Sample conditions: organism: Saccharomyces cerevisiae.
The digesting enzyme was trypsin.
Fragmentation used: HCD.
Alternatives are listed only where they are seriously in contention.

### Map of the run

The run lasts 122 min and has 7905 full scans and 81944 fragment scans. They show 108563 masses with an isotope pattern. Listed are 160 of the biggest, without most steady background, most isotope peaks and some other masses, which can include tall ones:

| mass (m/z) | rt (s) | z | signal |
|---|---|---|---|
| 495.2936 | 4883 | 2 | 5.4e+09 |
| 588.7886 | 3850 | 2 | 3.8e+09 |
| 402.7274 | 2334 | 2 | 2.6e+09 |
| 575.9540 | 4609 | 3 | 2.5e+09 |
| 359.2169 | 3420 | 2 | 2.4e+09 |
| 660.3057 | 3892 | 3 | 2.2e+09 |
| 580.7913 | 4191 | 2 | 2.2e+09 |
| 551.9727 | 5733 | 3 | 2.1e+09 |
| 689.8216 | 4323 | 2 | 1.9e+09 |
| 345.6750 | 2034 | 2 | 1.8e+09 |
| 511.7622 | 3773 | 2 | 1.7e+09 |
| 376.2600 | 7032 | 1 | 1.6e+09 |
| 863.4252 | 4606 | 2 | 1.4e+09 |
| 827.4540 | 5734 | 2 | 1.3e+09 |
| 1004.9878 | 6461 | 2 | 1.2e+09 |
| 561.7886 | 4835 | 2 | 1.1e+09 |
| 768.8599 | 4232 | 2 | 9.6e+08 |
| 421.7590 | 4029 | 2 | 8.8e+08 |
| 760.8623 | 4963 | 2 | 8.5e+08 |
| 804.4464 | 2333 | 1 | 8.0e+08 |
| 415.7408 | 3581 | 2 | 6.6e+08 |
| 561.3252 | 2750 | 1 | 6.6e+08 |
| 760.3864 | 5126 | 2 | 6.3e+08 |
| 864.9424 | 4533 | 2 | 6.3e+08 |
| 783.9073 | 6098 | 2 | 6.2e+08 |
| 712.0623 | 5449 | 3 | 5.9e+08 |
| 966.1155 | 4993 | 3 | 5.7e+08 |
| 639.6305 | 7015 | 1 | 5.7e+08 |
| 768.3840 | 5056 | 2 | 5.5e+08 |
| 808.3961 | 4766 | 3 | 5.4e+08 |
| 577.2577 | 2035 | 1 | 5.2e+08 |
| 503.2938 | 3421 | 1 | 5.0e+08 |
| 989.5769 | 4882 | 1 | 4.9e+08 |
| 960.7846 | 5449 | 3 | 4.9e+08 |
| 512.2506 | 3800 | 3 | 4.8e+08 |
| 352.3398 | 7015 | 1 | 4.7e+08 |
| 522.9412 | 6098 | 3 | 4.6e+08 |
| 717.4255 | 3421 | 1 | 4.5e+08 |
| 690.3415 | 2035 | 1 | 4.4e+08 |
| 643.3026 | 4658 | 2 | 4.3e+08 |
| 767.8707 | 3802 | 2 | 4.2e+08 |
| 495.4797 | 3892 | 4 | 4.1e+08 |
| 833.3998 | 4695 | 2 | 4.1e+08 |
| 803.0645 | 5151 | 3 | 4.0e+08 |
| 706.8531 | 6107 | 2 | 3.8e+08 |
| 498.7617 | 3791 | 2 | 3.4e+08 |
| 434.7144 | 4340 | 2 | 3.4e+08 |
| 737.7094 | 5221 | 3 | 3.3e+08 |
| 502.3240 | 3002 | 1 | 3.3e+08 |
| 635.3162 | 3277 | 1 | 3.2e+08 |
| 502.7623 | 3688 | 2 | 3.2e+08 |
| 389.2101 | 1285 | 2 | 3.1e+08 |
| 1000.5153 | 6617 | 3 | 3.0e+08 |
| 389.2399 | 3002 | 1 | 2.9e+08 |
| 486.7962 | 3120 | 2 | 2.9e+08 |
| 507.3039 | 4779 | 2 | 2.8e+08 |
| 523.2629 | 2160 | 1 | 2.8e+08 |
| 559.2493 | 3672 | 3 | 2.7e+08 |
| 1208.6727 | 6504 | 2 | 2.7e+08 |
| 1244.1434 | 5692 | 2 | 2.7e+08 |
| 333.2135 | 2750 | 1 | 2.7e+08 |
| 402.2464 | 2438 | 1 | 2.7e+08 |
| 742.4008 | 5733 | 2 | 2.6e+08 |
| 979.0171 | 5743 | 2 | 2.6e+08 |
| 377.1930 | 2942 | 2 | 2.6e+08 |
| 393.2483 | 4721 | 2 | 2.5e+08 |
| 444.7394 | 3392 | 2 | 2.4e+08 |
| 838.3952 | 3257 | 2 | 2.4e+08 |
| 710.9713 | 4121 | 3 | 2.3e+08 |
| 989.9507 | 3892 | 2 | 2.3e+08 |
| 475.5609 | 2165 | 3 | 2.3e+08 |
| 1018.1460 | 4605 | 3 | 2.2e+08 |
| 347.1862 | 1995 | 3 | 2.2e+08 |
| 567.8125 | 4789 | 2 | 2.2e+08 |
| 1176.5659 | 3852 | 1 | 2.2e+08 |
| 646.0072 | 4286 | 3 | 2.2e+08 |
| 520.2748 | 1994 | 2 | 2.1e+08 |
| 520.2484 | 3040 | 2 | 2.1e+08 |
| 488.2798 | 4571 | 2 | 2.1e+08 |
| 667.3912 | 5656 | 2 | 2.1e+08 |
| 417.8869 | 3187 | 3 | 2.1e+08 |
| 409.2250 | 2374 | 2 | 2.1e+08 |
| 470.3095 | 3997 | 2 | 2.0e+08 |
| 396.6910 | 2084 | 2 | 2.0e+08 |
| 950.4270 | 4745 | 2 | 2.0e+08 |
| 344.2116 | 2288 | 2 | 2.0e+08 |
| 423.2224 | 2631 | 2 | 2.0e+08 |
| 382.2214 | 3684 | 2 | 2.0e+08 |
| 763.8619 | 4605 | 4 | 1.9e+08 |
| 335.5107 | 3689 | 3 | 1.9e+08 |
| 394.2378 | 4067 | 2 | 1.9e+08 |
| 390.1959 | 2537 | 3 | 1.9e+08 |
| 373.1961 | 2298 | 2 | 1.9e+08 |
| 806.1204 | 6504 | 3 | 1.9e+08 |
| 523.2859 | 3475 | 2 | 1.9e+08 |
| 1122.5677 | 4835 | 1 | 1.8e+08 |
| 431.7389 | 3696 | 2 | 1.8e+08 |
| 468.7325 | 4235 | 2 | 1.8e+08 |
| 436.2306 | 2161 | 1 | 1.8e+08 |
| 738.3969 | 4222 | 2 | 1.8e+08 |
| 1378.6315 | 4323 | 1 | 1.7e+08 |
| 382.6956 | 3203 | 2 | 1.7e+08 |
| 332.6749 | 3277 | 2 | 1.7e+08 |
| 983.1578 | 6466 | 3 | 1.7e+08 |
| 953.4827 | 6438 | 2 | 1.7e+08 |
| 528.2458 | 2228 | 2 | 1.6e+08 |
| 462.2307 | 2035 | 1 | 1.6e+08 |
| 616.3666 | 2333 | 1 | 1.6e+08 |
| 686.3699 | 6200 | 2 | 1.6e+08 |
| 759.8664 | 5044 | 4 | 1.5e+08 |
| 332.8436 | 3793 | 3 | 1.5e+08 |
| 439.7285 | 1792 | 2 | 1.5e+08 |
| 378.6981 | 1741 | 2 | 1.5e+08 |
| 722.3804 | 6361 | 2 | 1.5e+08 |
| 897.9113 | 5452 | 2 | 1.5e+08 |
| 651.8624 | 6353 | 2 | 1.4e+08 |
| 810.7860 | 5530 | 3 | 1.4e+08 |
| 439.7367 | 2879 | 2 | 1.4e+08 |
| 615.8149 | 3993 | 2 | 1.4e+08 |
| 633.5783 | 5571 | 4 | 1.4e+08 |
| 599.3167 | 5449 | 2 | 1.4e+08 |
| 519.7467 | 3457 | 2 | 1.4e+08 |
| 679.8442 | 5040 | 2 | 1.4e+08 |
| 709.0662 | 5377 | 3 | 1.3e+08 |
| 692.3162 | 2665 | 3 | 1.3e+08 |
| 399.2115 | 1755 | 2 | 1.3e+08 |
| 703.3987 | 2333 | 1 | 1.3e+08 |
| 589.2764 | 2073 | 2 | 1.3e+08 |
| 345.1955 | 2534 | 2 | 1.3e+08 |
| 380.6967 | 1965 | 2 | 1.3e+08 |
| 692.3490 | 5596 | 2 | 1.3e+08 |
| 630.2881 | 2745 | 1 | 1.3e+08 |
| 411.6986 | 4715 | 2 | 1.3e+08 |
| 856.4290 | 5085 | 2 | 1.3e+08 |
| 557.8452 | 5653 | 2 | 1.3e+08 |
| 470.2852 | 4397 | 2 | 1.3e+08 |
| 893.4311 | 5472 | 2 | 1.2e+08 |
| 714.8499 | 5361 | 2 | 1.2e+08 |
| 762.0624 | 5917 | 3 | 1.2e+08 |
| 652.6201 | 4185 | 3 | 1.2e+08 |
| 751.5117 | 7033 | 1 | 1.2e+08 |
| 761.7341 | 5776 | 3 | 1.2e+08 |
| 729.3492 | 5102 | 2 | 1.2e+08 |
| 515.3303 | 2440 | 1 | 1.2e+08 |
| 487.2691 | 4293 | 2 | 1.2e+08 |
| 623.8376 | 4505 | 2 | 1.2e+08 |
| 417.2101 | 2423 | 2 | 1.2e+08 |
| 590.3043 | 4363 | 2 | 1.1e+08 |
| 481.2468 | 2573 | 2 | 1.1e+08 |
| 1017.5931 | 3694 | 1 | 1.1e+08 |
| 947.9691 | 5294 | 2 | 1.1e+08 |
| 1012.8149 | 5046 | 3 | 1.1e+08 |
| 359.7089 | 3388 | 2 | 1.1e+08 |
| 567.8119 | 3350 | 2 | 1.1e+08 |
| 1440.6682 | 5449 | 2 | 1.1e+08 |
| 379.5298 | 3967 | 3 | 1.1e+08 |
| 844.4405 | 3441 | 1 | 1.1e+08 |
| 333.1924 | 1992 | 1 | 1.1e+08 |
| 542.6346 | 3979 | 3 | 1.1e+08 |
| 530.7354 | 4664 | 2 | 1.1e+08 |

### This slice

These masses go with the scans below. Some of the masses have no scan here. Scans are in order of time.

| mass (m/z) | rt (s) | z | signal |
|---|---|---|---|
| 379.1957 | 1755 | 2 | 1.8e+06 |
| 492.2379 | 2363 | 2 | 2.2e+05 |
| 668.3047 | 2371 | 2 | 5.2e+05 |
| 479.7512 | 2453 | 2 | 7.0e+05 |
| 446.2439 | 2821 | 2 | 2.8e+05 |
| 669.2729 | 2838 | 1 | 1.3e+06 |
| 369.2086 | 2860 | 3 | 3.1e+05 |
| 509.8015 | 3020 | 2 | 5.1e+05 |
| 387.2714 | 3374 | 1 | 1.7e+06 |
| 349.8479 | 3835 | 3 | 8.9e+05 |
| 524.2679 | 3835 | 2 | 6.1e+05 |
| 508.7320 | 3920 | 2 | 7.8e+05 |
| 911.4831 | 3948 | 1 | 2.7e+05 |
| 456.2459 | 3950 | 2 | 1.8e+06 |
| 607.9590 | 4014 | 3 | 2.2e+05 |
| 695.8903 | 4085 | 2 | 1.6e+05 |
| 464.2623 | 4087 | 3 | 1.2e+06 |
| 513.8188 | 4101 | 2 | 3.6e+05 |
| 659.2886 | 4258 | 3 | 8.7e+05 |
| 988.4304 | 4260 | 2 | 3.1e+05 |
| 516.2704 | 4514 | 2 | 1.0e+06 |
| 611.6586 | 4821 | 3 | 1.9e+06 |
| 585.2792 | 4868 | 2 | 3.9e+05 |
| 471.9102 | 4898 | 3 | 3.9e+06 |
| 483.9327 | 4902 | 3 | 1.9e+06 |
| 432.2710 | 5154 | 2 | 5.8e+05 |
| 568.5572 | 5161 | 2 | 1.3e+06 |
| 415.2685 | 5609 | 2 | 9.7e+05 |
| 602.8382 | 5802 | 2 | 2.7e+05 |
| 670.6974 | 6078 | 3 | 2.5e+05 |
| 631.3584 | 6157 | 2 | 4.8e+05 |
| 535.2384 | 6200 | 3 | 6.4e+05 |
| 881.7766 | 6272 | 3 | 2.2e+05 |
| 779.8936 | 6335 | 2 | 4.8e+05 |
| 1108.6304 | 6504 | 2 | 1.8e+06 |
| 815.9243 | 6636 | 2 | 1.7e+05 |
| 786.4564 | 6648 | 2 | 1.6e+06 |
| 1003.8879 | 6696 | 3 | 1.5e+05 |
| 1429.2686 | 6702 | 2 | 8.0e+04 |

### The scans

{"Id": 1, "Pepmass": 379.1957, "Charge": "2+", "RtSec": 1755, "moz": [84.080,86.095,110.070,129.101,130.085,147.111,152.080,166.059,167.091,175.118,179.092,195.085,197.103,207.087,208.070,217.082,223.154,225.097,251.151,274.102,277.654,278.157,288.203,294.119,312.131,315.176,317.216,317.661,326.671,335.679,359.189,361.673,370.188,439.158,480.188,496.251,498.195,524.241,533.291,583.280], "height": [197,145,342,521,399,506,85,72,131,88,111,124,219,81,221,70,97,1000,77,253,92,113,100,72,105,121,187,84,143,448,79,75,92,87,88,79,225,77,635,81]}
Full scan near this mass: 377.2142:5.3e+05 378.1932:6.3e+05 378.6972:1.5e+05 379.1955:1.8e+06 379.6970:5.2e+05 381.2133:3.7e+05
Suggested sequence: SHSEGLK, strong, 90%
Peak annotations: 147.111 (y1); 317.216 (y3); 533.291 (y5); 335.679 (y6++); 225.097 (b2); 312.131 (b3); 498.195 (b5); 129.101 (y1-H2O); 130.085 (y1-NH3); 326.671 (y6-H2O++); 207.087 (b2-H2O); 294.119 (b3-H2O); 480.188 (b5-H2O); 197.103 (a2); 370.188 (prec-H2O++); 217.082 (int SE); 274.102 (int SEG); 84.080 (immonium K-NH3); 86.095 (immonium L/I); 110.070 (immonium H)

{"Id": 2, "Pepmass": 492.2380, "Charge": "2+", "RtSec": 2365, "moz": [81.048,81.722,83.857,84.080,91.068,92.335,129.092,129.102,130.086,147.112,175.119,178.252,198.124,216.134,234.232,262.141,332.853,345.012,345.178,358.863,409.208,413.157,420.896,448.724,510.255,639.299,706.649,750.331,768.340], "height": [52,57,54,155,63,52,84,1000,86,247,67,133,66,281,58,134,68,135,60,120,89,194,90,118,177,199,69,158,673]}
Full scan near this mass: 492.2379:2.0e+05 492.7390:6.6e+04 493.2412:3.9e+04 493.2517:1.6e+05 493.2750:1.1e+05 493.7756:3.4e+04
Suggested sequence: SKEETFDK, very strong, 99%
Peak annotations: 147.112 (y1); 262.141 (y2); 409.208 (y3); 510.255 (y4); 639.299 (y5); 768.340 (y6); 448.724 (y7++); 216.134 (b2); 345.178 (b3); 129.102 (y1-H2O); 130.086 (y1-NH3); 750.331 (y6-H2O); 198.124 (b2-H2O); 84.080 (immonium K-NH3)

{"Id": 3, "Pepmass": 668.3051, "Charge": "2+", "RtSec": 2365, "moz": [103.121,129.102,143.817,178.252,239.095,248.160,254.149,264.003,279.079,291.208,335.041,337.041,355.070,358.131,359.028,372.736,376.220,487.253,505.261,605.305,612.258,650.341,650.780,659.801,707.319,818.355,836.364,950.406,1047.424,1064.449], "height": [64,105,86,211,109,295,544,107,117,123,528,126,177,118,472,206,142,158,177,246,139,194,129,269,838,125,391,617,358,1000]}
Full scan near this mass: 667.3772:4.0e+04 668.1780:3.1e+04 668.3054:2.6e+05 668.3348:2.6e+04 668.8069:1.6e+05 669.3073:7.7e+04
Suggested sequence: GTINNESDEQTK, very strong, 99%
Peak annotations: 248.160 (y2); 376.220 (y3); 505.261 (y4); 707.319 (y6); 836.364 (y7); 950.406 (y8); 1064.449 (y9); 129.102 (y1-H2O); 487.253 (y4-H2O); 818.355 (y7-H2O); 1047.424 (y9-NH3); 254.149 (b3-H2O); 612.258 (b6-NH3)

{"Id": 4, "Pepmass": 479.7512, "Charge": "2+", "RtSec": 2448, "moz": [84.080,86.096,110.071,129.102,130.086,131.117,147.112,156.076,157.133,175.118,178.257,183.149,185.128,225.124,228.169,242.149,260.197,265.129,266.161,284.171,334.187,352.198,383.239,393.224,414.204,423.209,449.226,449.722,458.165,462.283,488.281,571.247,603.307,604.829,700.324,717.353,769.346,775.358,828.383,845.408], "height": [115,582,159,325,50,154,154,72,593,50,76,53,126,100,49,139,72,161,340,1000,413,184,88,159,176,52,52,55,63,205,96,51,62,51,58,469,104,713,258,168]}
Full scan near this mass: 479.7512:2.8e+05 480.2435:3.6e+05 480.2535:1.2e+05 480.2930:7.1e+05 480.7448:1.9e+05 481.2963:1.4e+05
Suggested sequence: IQNDNNLK, very strong, 99%
Peak annotations: 147.112 (y1); 260.197 (y2); 488.281 (y4); 603.307 (y5); 717.353 (y6); 845.408 (y7); 423.209 (y7++); 242.149 (b2); 129.102 (y1-H2O); 130.086 (y1-NH3); 700.324 (y6-NH3); 828.383 (y7-NH3); 414.204 (y7-H2O++); 225.124 (b2-NH3); 458.165 (int NDNN); 84.080 (immonium K-NH3); 86.096 (immonium L/I)

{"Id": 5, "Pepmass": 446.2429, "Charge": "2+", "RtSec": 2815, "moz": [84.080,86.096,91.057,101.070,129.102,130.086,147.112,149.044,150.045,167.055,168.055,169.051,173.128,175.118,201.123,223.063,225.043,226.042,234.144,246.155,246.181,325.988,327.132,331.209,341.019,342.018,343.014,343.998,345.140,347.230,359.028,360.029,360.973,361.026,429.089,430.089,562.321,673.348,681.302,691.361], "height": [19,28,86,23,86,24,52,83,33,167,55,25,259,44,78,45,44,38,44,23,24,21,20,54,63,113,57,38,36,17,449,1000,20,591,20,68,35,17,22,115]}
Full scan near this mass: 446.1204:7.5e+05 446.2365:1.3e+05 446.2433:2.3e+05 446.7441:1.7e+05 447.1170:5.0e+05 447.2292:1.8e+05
Suggested sequence: TVESQISK, very strong, 99%
Peak annotations: 147.112 (y1); 234.144 (y2); 347.230 (y3); 562.321 (y5); 691.361 (y6); 201.123 (b2); 129.102 (y1-H2O); 130.086 (y1-NH3); 673.348 (y6-H2O); 173.128 (a2); 84.080 (immonium K-NH3); 86.096 (immonium L/I); 101.070 (immonium Q)

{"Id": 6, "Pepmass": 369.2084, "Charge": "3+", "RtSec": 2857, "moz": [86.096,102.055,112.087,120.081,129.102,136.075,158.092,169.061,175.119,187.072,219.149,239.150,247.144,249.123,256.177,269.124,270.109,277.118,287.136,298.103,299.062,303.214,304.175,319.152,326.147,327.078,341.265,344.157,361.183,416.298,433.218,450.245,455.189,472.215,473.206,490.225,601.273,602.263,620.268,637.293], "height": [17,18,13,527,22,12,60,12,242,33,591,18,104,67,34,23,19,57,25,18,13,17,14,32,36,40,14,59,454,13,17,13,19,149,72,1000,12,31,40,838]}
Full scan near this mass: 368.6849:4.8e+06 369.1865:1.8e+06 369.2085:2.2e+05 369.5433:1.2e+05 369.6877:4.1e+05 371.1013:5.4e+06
Suggested sequence: RFEQELKR, very strong, 99%
Peak annotations: 175.119 (y1); 303.214 (y2); 416.298 (y3); 304.175 (b2); 433.218 (b3); 158.092 (y1-NH3); 86.096 (immonium L/I); 102.055 (immonium E); 112.087 (immonium R-NH3); 120.081 (immonium F)

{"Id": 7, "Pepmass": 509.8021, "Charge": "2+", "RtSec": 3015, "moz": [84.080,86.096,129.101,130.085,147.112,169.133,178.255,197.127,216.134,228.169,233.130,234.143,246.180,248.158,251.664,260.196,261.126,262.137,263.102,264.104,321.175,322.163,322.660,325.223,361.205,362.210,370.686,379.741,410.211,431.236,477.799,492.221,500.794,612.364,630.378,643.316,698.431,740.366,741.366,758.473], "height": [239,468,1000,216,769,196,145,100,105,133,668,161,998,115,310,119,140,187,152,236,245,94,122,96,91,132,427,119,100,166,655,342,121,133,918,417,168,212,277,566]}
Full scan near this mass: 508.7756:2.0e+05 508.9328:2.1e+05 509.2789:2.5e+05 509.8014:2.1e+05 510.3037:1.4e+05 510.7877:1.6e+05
Suggested sequence: M[+15.9949]IKPVISSK, very strong, 99%
Peak annotations: 147.112 (y1); 234.143 (y2); 321.175 (y3); 630.378 (y6); 758.473 (y7); 379.741 (y7++); 261.126 (b2); 129.101 (y1-H2O); 130.085 (y1-NH3); 216.134 (y2-H2O); 612.364 (y6-H2O); 197.127 (b2-CH4SO); 325.223 (b3-CH4SO); 233.130 (a2); 477.799 (prec-CH4SO++); 500.794 (prec-H2O++); 84.080 (immonium K-NH3); 86.096 (immonium L/I)

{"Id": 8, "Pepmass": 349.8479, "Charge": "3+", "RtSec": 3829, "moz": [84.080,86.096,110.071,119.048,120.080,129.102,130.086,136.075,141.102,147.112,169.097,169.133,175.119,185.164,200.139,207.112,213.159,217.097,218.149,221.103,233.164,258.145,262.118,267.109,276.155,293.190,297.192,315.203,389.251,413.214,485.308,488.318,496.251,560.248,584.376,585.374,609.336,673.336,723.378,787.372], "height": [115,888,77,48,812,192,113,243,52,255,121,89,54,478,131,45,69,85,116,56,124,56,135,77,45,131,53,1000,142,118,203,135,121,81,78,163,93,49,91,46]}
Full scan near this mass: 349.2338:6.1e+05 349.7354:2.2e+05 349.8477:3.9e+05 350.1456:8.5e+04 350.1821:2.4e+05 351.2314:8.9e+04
Suggested sequence: LFNIM[+15.9949]HEK, very strong, 99%
Peak annotations: 147.112 (y1); 276.155 (y2); 413.214 (y3); 207.112 (y3++); 560.248 (y4); 673.336 (y5); 787.372 (y6); 129.102 (y1-H2O); 130.086 (y1-NH3); 258.145 (y2-H2O); 496.251 (y4-CH4SO); 609.336 (y5-CH4SO); 723.378 (y6-CH4SO); 233.164 (a2); 84.080 (immonium K-NH3); 86.096 (immonium L/I); 110.071 (immonium H); 120.080 (immonium F)

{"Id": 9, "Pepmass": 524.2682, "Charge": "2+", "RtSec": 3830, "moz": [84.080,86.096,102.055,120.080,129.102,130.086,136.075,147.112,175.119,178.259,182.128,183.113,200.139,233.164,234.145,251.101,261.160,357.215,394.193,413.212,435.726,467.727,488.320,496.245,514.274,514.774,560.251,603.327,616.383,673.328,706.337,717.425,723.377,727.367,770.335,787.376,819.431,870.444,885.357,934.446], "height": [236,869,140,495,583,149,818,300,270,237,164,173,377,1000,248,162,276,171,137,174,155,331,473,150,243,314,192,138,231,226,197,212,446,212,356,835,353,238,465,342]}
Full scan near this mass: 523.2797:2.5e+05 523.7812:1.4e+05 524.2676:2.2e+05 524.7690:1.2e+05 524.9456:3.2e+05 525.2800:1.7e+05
Same neutral mass as scan 8, in a different charge state and at about the same time. Recurring here: that scan's y1, y3, y4, y5 and y6.
Suggested sequence: LFNIM[+15.9949]HEK, very strong, 99%
Peak annotations: 147.112 (y1); 413.212 (y3); 560.251 (y4); 673.328 (y5); 787.376 (y6); 394.193 (y6++); 934.446 (y7); 467.727 (y7++); 261.160 (b2); 129.102 (y1-H2O); 130.086 (y1-NH3); 723.377 (y6-CH4SO); 870.444 (y7-CH4SO); 435.726 (y7-CH4SO++); 233.164 (a2); 84.080 (immonium K-NH3); 86.096 (immonium L/I); 102.055 (immonium E); 120.080 (immonium F)

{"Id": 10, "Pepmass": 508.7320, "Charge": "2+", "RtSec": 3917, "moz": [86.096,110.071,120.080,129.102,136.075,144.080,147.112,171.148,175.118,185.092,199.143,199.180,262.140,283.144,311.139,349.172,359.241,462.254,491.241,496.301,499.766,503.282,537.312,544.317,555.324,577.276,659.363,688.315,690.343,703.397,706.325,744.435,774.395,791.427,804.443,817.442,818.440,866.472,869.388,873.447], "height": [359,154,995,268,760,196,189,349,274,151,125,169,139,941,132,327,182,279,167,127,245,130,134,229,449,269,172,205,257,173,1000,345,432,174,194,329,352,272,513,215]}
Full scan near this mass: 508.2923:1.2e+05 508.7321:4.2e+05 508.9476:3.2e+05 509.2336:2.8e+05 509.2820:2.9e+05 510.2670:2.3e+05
Suggested sequence: FYEDISDK, very strong, 99%
Peak annotations: 147.112 (y1); 262.140 (y2); 349.172 (y3); 462.254 (y4); 577.276 (y5); 706.325 (y6); 869.388 (y7); 311.139 (b2); 129.102 (y1-H2O); 688.315 (y6-H2O); 283.144 (a2); 86.096 (immonium L/I); 120.080 (immonium F); 136.075 (immonium Y)

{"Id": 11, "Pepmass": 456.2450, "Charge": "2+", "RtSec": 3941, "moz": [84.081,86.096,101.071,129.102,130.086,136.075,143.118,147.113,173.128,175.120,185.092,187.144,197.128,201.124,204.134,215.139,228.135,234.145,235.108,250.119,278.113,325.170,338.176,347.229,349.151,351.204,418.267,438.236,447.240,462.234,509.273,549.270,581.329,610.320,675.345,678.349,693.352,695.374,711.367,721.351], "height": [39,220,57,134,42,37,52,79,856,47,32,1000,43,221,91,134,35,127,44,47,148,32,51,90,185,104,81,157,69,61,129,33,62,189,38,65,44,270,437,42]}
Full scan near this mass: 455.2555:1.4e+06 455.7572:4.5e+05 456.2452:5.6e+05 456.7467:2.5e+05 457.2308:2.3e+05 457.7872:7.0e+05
Suggested sequence: SLTTASFGK, very strong, 99%
Peak annotations: 147.113 (y1); 204.134 (y2); 351.204 (y3); 438.236 (y4); 509.273 (y5); 610.320 (y6); 711.367 (y7); 201.124 (b2); 129.102 (y1-H2O); 130.086 (y1-NH3); 693.352 (y7-H2O); 173.128 (a2); 447.240 (prec-H2O++); 187.144 (int LT-CO); 197.128 (int LT-H2O); 215.139 (int LT); 235.108 (int SF); 84.081 (immonium K-NH3); 86.096 (immonium L/I)

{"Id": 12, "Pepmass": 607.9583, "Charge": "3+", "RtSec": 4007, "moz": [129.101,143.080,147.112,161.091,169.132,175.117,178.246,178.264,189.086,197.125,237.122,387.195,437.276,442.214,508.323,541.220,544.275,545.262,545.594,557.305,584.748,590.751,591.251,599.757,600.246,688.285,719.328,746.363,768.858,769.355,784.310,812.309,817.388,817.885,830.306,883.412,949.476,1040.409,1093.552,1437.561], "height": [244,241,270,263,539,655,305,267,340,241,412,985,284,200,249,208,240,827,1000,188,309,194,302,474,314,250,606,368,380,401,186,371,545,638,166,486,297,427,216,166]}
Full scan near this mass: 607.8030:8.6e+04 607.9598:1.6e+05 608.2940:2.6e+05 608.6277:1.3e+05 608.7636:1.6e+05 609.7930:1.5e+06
Suggested sequence: STPVDDNPLHNDEQIK, strong, 90%
Peak annotations: 147.112 (y1); 746.363 (y6); 883.412 (y7); 442.214 (y7++); 1093.552 (y9); 719.328 (y12++); 768.858 (y13++); 817.388 (y14++); 545.262 (y14+++); 189.086 (b2); 129.101 (y1-H2O); 161.091 (a2); 541.220 (int PVDDN); 545.594 (y14+++ iso1); 769.355 (y13++ iso1); 817.885 (y14++ iso1)

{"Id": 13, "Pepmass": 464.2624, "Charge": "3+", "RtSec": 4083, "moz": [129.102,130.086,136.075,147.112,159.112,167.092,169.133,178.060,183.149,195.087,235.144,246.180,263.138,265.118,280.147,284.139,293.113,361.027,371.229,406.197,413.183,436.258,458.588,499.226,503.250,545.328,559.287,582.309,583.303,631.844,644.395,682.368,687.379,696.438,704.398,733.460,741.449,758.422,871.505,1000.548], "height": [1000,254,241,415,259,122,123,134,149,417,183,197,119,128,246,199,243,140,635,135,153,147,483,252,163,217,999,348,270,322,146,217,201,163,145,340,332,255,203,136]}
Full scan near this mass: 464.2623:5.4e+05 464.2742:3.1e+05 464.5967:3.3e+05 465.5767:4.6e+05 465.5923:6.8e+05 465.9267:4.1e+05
Suggested sequence: KVYELAKPWEK, very strong, 99%
Peak annotations: 147.112 (y1); 559.287 (y4); 280.147 (y4++); 687.379 (y5); 758.422 (y6); 871.505 (y7); 436.258 (y7++); 1000.548 (y8); 582.309 (y9++); 631.844 (y10++); 704.398 (b6); 129.102 (y1-H2O); 130.086 (y1-NH3); 503.250 (b4-NH3); 458.588 (prec-NH3+++); 235.144 (int VY-CO); 263.138 (int VY); 265.118 (int YE-CO); 284.139 (int PW); 293.113 (int YE); 406.197 (int YEL); 413.183 (int PWE); 136.075 (immonium Y)

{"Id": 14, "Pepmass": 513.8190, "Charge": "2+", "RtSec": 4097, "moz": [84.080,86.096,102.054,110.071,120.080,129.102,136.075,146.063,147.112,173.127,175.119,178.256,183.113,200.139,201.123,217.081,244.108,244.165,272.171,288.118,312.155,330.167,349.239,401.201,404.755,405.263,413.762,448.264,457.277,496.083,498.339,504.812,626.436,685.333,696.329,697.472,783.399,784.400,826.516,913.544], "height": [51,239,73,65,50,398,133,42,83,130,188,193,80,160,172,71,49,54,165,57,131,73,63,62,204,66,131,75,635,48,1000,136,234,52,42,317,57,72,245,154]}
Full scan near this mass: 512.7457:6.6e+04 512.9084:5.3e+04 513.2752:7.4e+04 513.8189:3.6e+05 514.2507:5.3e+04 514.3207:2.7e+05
Suggested sequence: LSEAKPLIR, very strong, 99%
Peak annotations: 175.119 (y1); 498.339 (y4); 626.436 (y5); 697.472 (y6); 349.239 (y6++); 826.516 (y7); 413.762 (y7++); 913.544 (y8); 457.277 (y8++); 201.123 (b2); 330.167 (b3); 401.201 (b4); 404.755 (y7-H2O++); 183.113 (b2-H2O); 312.155 (b3-H2O); 173.127 (a2); 504.812 (prec-H2O++); 200.139 (int AK); 217.081 (int SE); 288.118 (int SEA); 84.080 (immonium K-NH3); 86.096 (immonium L/I); 102.054 (immonium E)

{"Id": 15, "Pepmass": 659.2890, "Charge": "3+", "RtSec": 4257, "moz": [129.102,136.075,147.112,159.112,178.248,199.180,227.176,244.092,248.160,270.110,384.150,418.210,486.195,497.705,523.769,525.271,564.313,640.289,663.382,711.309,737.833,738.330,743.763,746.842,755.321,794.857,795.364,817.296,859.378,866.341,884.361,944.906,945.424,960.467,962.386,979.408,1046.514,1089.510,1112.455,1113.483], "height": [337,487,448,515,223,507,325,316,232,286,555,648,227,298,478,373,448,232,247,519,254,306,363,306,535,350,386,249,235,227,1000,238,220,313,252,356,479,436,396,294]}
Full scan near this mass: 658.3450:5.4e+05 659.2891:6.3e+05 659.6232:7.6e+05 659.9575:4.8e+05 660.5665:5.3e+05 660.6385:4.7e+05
Suggested sequence: SGNENFSKDIEDDTNYK, very strong, 99%
Peak annotations: 147.112 (y1); 525.271 (y4); 640.289 (y5); 755.321 (y6); 884.361 (y7); 1112.455 (y9); 737.833 (y12++); 794.857 (y13++); 859.378 (y14++); 944.906 (y16++); 979.408 (b9); 129.102 (y1-H2O); 866.341 (y7-H2O); 962.386 (b9-NH3); 136.075 (immonium Y); 738.330 (y12++ iso1); 795.364 (y13++ iso1)

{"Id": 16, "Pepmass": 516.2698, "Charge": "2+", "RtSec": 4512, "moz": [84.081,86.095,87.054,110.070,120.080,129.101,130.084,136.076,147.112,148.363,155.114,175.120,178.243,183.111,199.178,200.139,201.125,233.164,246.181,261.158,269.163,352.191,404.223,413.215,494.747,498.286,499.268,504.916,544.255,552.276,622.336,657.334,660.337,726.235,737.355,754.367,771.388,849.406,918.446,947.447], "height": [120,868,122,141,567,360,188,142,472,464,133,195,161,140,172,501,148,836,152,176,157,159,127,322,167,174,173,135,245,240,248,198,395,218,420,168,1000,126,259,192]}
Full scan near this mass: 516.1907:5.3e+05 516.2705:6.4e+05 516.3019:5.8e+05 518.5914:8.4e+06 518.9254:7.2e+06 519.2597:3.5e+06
Relative to scan 9, the neutral mass is about 16.00 Da lighter. Recurring here: scan 9's b2, y1 and y3. Shifted by that mass: scan 9's y4 to 544.255, y5 to 657.334, y6 to 771.388, y7 to 918.446.
Suggested sequence: LFNIMHEK, very strong, 99%
Peak annotations: 147.112 (y1); 413.215 (y3); 544.255 (y4); 657.334 (y5); 771.388 (y6); 918.446 (y7); 261.158 (b2); 129.101 (y1-H2O); 130.084 (y1-NH3); 754.367 (y6-NH3); 233.164 (a2); 84.081 (immonium K-NH3); 86.095 (immonium L/I); 87.054 (immonium N); 110.070 (immonium H); 120.080 (immonium F)

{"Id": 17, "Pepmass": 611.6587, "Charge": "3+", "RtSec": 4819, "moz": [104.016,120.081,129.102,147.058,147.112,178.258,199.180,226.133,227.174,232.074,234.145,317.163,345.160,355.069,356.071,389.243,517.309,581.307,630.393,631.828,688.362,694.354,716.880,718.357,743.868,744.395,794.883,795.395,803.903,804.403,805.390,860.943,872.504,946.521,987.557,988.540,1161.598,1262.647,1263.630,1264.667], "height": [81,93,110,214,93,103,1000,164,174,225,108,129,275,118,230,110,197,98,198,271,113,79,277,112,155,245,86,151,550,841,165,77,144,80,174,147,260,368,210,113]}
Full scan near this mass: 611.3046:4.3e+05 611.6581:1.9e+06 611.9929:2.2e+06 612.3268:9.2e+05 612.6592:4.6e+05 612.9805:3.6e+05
Suggested sequence: LIC[+71.0371]GITC[+71.0371]DELLQNKK, strong, 90%
Peak annotations: 147.112 (y1); 517.309 (y4); 630.393 (y5); 872.504 (y7); 987.557 (y8); 1161.598 (y9); 581.307 (y9++); 1262.647 (y10); 631.828 (y10++); 688.362 (y11++); 716.880 (y12++); 803.903 (y13++); 227.174 (b2); 129.102 (y1-H2O); 794.883 (y13-H2O++); 795.395 (y13-NH3++); 199.180 (a2); 232.074 (int C[+71.0371]G); 345.160 (int IC[+71.0371]G); 804.403 (y13++ iso1)

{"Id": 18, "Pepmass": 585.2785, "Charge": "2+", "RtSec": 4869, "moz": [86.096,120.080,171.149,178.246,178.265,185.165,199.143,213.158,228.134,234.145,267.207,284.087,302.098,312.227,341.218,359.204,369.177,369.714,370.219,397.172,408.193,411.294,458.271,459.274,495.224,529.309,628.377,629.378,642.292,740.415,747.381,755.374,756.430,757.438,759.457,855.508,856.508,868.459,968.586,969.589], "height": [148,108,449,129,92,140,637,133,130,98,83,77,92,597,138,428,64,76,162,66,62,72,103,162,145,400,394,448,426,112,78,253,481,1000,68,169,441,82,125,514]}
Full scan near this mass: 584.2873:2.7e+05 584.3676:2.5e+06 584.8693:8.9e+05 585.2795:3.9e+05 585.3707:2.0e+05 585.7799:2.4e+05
Suggested sequence: EGDLLFSC[+71.0371]SK, strong, 90%
Peak annotations: 234.145 (y2); 408.193 (y3); 495.224 (y4); 642.292 (y5); 755.374 (y6); 868.459 (y7); 302.098 (b3); 284.087 (b3-H2O); 397.172 (b4-H2O); 86.096 (immonium L/I); 120.080 (immonium F)
Probable co-eluting peptide: VVLVQVAVPSR (2+, m/z 583.87): 199.143 (b2); 312.227 (b3); 359.204 (y3); 411.294 (b4); 458.271 (y4); 529.309 (y5); 628.377 (y6); 855.508 (y8); 968.586 (y9)

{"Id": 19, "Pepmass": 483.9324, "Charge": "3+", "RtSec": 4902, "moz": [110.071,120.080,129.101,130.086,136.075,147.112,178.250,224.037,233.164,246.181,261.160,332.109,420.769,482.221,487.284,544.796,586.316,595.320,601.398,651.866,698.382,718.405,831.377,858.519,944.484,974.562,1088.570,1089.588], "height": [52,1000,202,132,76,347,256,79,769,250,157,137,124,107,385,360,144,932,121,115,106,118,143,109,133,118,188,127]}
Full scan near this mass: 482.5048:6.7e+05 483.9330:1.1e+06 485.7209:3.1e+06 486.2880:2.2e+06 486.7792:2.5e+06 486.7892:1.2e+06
Suggested sequence: FLTN[+0.9840]DEKLEIVK, very strong, 99%
Peak annotations: 147.112 (y1); 246.181 (y2); 601.398 (y5); 858.519 (y7); 487.284 (y8++); 1088.570 (y9); 544.796 (y9++); 595.320 (y10++); 651.866 (y11++); 261.160 (b2); 129.101 (y1-H2O); 130.086 (y1-NH3); 420.769 (y7-H2O++); 586.316 (y10-H2O++); 831.377 (b7-H2O); 944.484 (b8-H2O); 233.164 (a2); 332.109 (int TN[+0.9840]D); 120.080 (immonium F)

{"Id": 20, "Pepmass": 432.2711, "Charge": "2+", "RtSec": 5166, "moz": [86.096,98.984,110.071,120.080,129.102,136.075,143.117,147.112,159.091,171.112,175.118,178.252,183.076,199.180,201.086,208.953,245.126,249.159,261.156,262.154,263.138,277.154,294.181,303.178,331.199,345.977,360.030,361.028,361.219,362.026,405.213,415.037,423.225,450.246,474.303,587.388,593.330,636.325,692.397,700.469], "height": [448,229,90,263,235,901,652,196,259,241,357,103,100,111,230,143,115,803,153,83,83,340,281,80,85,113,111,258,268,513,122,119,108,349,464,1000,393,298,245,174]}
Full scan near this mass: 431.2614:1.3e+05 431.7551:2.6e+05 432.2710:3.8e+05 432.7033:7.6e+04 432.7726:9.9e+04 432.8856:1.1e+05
Suggested sequence: YLLLVSR, very strong, 99%
Peak annotations: 175.118 (y1); 262.154 (y2); 361.219 (y3); 474.303 (y4); 587.388 (y5); 700.469 (y6); 277.154 (b2); 245.126 (y2-NH3); 249.159 (a2); 86.096 (immonium L/I); 136.075 (immonium Y)

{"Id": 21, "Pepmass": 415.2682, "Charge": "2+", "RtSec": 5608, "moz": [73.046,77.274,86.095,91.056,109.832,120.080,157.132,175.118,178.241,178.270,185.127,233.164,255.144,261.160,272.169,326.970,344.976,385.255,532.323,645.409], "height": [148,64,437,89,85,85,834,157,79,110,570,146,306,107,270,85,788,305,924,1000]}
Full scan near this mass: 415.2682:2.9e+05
Suggested sequence: ALLFIPR, strong, 90%
Peak annotations: 175.118 (y1); 272.169 (y2); 385.255 (y3); 532.323 (y4); 645.409 (y5); 185.127 (b2); 255.144 (y2-NH3); 157.132 (a2); 233.164 (int LF-CO); 261.160 (int LF); 86.095 (immonium L/I); 120.080 (immonium F)

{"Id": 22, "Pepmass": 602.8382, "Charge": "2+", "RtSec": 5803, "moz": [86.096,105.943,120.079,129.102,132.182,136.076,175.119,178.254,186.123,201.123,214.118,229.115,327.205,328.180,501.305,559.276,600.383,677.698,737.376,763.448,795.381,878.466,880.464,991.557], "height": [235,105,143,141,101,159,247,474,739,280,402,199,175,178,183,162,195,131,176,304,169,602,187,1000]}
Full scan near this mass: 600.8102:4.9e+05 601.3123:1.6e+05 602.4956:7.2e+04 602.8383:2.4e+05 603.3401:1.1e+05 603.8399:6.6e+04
Suggested sequence: NVLDYVNVIR, very strong, 99%
Peak annotations: 175.119 (y1); 501.305 (y4); 600.383 (y5); 763.448 (y6); 878.466 (y7); 991.557 (y8); 214.118 (b2); 327.205 (b3); 186.123 (a2); 86.096 (immonium L/I); 136.076 (immonium Y)

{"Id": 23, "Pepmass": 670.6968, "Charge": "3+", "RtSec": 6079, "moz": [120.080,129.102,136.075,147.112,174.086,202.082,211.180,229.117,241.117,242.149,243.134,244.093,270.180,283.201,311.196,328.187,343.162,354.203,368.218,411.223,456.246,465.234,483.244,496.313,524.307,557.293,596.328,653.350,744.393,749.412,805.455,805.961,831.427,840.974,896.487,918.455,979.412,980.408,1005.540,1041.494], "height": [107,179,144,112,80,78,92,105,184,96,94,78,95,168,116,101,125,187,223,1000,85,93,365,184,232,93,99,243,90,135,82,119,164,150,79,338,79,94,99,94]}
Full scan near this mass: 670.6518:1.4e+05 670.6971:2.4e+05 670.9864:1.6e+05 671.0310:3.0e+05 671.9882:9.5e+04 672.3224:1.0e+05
Suggested sequence: NSQAILQHLNQFDQILK, strong, 90%
Peak annotations: 147.112 (y1); 805.455 (y13++); 840.974 (y14++); 202.082 (b2); 1005.540 (b9); 129.102 (y1-H2O); 896.487 (y15-NH3++); 174.086 (a2); 120.080 (immonium F); 805.961 (y13++ iso1)

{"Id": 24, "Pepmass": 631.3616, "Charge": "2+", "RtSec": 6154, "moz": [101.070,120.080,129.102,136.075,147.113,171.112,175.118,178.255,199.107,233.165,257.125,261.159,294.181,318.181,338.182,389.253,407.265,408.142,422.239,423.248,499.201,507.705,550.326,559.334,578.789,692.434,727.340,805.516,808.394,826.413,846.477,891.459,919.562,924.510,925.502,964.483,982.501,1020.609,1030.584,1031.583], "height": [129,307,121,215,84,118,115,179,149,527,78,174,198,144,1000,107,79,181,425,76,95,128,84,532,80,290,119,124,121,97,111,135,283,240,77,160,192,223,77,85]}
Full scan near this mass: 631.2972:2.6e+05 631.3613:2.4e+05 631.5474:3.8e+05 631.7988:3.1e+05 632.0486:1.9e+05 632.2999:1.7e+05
Suggested sequence: GSPTNLTALIFK, very strong, 99%
Peak annotations: 147.113 (y1); 294.181 (y2); 407.265 (y3); 692.434 (y6); 805.516 (y7); 919.562 (y8); 1020.609 (y9); 559.334 (y10++); 129.102 (y1-H2O); 389.253 (y3-H2O); 550.326 (y10-H2O++); 120.080 (immonium F)

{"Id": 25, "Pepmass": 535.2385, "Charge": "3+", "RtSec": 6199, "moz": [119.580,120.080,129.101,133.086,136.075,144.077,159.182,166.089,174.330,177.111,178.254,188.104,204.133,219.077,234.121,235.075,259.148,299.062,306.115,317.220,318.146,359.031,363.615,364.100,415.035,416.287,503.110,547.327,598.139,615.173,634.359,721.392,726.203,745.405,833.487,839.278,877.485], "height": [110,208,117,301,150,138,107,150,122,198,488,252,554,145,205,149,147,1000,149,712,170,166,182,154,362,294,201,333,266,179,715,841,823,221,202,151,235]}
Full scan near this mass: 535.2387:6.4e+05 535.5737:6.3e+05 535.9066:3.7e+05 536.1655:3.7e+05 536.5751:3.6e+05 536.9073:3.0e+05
Suggested sequence: no reliable match

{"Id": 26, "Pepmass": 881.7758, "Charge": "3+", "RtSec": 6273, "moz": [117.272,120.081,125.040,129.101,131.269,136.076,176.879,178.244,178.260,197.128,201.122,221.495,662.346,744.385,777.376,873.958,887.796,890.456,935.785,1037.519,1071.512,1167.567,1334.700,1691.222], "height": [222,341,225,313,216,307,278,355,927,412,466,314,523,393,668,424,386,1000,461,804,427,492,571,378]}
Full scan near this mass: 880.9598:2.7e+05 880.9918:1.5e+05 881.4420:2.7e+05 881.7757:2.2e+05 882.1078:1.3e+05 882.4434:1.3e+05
Suggested sequence: IDKIDANYFNNPSLFIDLSGETR at M+1, weak, 60% / something else, weak, 40%
Peak annotations: 662.346 (y6); 777.376 (y7); 890.456 (y8); 1037.519 (y9); 1334.700 (y12); 201.122 (a2); 120.081 (immonium F); 136.076 (immonium Y)

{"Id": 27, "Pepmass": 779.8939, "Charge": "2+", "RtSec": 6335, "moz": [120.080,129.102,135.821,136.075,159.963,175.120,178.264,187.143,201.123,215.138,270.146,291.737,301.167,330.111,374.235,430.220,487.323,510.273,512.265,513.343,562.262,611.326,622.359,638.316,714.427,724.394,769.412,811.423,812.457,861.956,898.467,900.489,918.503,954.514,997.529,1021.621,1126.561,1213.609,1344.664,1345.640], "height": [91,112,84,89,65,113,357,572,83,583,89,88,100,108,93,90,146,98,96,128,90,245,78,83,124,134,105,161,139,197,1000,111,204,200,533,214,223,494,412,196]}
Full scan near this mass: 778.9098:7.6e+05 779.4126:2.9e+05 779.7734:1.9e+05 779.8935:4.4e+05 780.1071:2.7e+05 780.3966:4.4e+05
Suggested sequence: TLMSEVSSLTSFTR, very strong, 99%
Peak annotations: 175.120 (y1); 510.273 (y4); 611.326 (y5); 724.394 (y6); 811.423 (y7); 898.467 (y8); 997.529 (y9); 1126.561 (y10); 1213.609 (y11); 1344.664 (y12); 215.138 (b2); 562.262 (b5); 187.143 (a2); 201.123 (int SL); 120.080 (immonium F)

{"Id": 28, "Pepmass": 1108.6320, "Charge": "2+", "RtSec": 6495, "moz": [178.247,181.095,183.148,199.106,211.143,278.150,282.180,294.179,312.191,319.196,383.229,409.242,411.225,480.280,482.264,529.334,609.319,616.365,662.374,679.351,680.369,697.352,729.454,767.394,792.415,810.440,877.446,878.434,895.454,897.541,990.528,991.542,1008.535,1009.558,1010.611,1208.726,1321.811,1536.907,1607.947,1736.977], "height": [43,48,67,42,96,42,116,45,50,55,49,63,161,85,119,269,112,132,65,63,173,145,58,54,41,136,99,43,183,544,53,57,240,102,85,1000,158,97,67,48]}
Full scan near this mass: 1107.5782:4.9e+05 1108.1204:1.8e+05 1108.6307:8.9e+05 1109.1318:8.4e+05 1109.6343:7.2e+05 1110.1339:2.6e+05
Suggested sequence: PTPLAEASQIPTIPALSPLTAK, very strong, 99%
Peak annotations: 319.196 (y3); 529.334 (y5); 616.365 (y6); 729.454 (y7); 897.541 (y9); 1010.611 (y10); 1208.726 (y12); 1321.811 (y13); 1536.907 (y15); 1607.947 (y16); 1736.977 (y17); 199.106 (b2); 409.242 (b4); 480.280 (b5); 609.319 (b6); 680.369 (b7); 767.394 (b8); 895.454 (b9); 1008.535 (b10); 181.095 (b2-H2O); 278.150 (b3-H2O); 877.446 (b9-H2O); 878.434 (b9-NH3); 990.528 (b10-H2O); 183.148 (int PL-CO); 211.143 (int PL); 282.180 (int PLA); 294.179 (int TPL-H2O); 312.191 (int TPL); 383.229 (int TPLA); 411.225 (int PLAE)

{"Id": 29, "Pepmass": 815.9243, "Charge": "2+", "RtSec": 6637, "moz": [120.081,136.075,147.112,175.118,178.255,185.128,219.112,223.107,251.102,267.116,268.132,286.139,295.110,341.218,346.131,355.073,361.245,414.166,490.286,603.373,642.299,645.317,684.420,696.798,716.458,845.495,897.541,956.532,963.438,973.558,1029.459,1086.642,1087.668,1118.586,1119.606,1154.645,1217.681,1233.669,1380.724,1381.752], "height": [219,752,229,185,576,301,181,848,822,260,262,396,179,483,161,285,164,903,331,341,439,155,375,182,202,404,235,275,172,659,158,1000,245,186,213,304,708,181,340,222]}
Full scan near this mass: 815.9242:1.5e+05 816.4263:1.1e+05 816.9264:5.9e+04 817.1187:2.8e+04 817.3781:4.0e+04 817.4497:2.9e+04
Suggested sequence: SYYMLQEILETIK, very strong, 99%
Peak annotations: 147.112 (y1); 361.245 (y3); 490.286 (y4); 603.373 (y5); 716.458 (y6); 845.495 (y7); 973.558 (y8); 1086.642 (y9); 1217.681 (y10); 1380.724 (y11); 251.102 (b2); 414.166 (b3); 956.532 (y8-NH3); 223.107 (a2); 267.116 (int YM-CO); 295.110 (int YM); 136.075 (immonium Y)

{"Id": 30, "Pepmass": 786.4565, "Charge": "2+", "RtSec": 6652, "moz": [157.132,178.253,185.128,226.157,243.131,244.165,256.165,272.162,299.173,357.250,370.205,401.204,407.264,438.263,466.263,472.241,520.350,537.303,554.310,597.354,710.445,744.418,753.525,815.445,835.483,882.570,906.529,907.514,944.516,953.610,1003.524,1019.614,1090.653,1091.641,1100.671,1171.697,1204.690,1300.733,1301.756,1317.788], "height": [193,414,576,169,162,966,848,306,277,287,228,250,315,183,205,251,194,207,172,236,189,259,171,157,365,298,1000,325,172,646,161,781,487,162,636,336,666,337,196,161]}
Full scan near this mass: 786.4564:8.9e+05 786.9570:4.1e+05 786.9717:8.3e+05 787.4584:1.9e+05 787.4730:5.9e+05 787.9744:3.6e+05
Suggested sequence: TGIEAFAEALLVIPK, very strong, 99%
Peak annotations: 244.165 (y2); 357.250 (y3); 753.525 (y7); 882.570 (y8); 953.610 (y9); 1100.671 (y10); 1171.697 (y11); 1300.733 (y12); 272.162 (b3); 401.204 (b4); 472.241 (b5); 1003.524 (b10); 226.157 (y2-H2O)
Probable co-eluting peptide: LAALNALADSLIFIK (2+, m/z 786.97): 185.128 (b2); 256.165 (b3); 407.264 (y3); 520.350 (y4); 906.529 (y8); 1019.614 (y9); 1090.653 (y10); 1204.690 (y11); 1317.788 (y12)

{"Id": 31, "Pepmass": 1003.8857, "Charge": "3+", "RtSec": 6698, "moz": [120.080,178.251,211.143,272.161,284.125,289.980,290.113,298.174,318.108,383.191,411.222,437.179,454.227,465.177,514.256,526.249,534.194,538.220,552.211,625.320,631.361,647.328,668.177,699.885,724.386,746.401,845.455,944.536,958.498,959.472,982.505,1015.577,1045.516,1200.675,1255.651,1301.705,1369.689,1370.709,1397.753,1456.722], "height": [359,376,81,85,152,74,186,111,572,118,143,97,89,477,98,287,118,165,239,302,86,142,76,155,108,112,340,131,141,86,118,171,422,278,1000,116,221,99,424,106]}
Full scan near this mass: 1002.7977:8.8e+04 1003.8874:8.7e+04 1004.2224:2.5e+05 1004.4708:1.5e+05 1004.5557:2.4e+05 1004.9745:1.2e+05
Suggested sequence: TAVFVLSTLQQLDPVPGEVAVVVIC[+71.0371]NAR, strong, 90%
Peak annotations: 647.328 (y5); 746.401 (y6); 845.455 (y7); 944.536 (y8); 1015.577 (y9); 1397.753 (y13); 272.161 (b3); 284.125 (int PGE); 383.191 (int VPGE); 454.227 (int QLDP); 120.080 (immonium F)

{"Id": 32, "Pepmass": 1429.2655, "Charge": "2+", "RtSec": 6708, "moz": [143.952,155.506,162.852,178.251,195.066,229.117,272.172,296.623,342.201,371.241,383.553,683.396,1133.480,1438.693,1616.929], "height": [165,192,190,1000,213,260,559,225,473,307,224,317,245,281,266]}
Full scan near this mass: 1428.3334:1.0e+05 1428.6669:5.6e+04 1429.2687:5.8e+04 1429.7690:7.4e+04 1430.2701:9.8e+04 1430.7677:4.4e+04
Suggested sequence: DLLLLDVAPLSLGVGM[+15.9949]QGDM[+15.9949]FGIVVPR, weak, 60% / something else, weak, 40%
Peak annotations: 272.172 (y2); 371.241 (y3); 1438.693 (y13); 229.117 (b2); 342.201 (b3); 683.396 (b6)

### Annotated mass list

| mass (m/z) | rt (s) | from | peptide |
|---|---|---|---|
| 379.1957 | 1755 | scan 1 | SHSEGLK |
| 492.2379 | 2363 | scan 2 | SKEETFDK |
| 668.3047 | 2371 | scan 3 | GTINNESDEQTK |
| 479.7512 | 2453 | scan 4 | IQNDNNLK |
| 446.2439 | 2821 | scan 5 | TVESQISK |
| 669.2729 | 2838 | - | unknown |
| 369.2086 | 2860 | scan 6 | RFEQELKR |
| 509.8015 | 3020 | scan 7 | M[+15.9949]IKPVISSK |
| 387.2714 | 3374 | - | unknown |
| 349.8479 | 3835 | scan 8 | LFNIM[+15.9949]HEK |
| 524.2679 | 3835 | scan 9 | LFNIM[+15.9949]HEK |
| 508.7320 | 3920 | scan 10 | FYEDISDK |
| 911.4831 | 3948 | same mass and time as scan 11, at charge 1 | SLTTASFGK |
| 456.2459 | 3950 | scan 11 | SLTTASFGK |
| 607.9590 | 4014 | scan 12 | STPVDDNPLHNDEQIK |
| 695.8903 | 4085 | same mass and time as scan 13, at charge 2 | KVYELAKPWEK |
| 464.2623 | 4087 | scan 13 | KVYELAKPWEK |
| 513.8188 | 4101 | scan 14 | LSEAKPLIR |
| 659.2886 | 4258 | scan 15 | SGNENFSKDIEDDTNYK |
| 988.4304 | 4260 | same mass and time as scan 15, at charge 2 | SGNENFSKDIEDDTNYK |
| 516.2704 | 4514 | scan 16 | LFNIMHEK |
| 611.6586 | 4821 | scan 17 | LIC[+71.0371]GITC[+71.0371]DELLQNKK |
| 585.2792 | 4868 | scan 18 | EGDLLFSC[+71.0371]SK |
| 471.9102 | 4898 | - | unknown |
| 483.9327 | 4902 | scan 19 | FLTN[+0.9840]DEKLEIVK |
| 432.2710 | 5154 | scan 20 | YLLLVSR |
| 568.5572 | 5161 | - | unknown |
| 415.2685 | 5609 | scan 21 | ALLFIPR |
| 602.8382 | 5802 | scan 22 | NVLDYVNVIR |
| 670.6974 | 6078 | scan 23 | NSQAILQHLNQFDQILK |
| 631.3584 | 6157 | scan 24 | GSPTNLTALIFK |
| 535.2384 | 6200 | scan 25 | unknown |
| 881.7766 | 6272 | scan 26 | IDKIDANYFNNPSLFIDLSGETR at M+1 (uncertain) |
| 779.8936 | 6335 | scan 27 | TLMSEVSSLTSFTR |
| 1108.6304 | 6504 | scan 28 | PTPLAEASQIPTIPALSPLTAK |
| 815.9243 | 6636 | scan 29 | SYYMLQEILETIK |
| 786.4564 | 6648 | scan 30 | TGIEAFAEALLVIPK |
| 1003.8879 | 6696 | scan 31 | TAVFVLSTLQQLDPVPGEVAVVVIC[+71.0371]NAR |
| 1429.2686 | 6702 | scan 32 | DLLLLDVAPLSLGVGM[+15.9949]QGDM[+15.9949]FGIVVPR (uncertain) |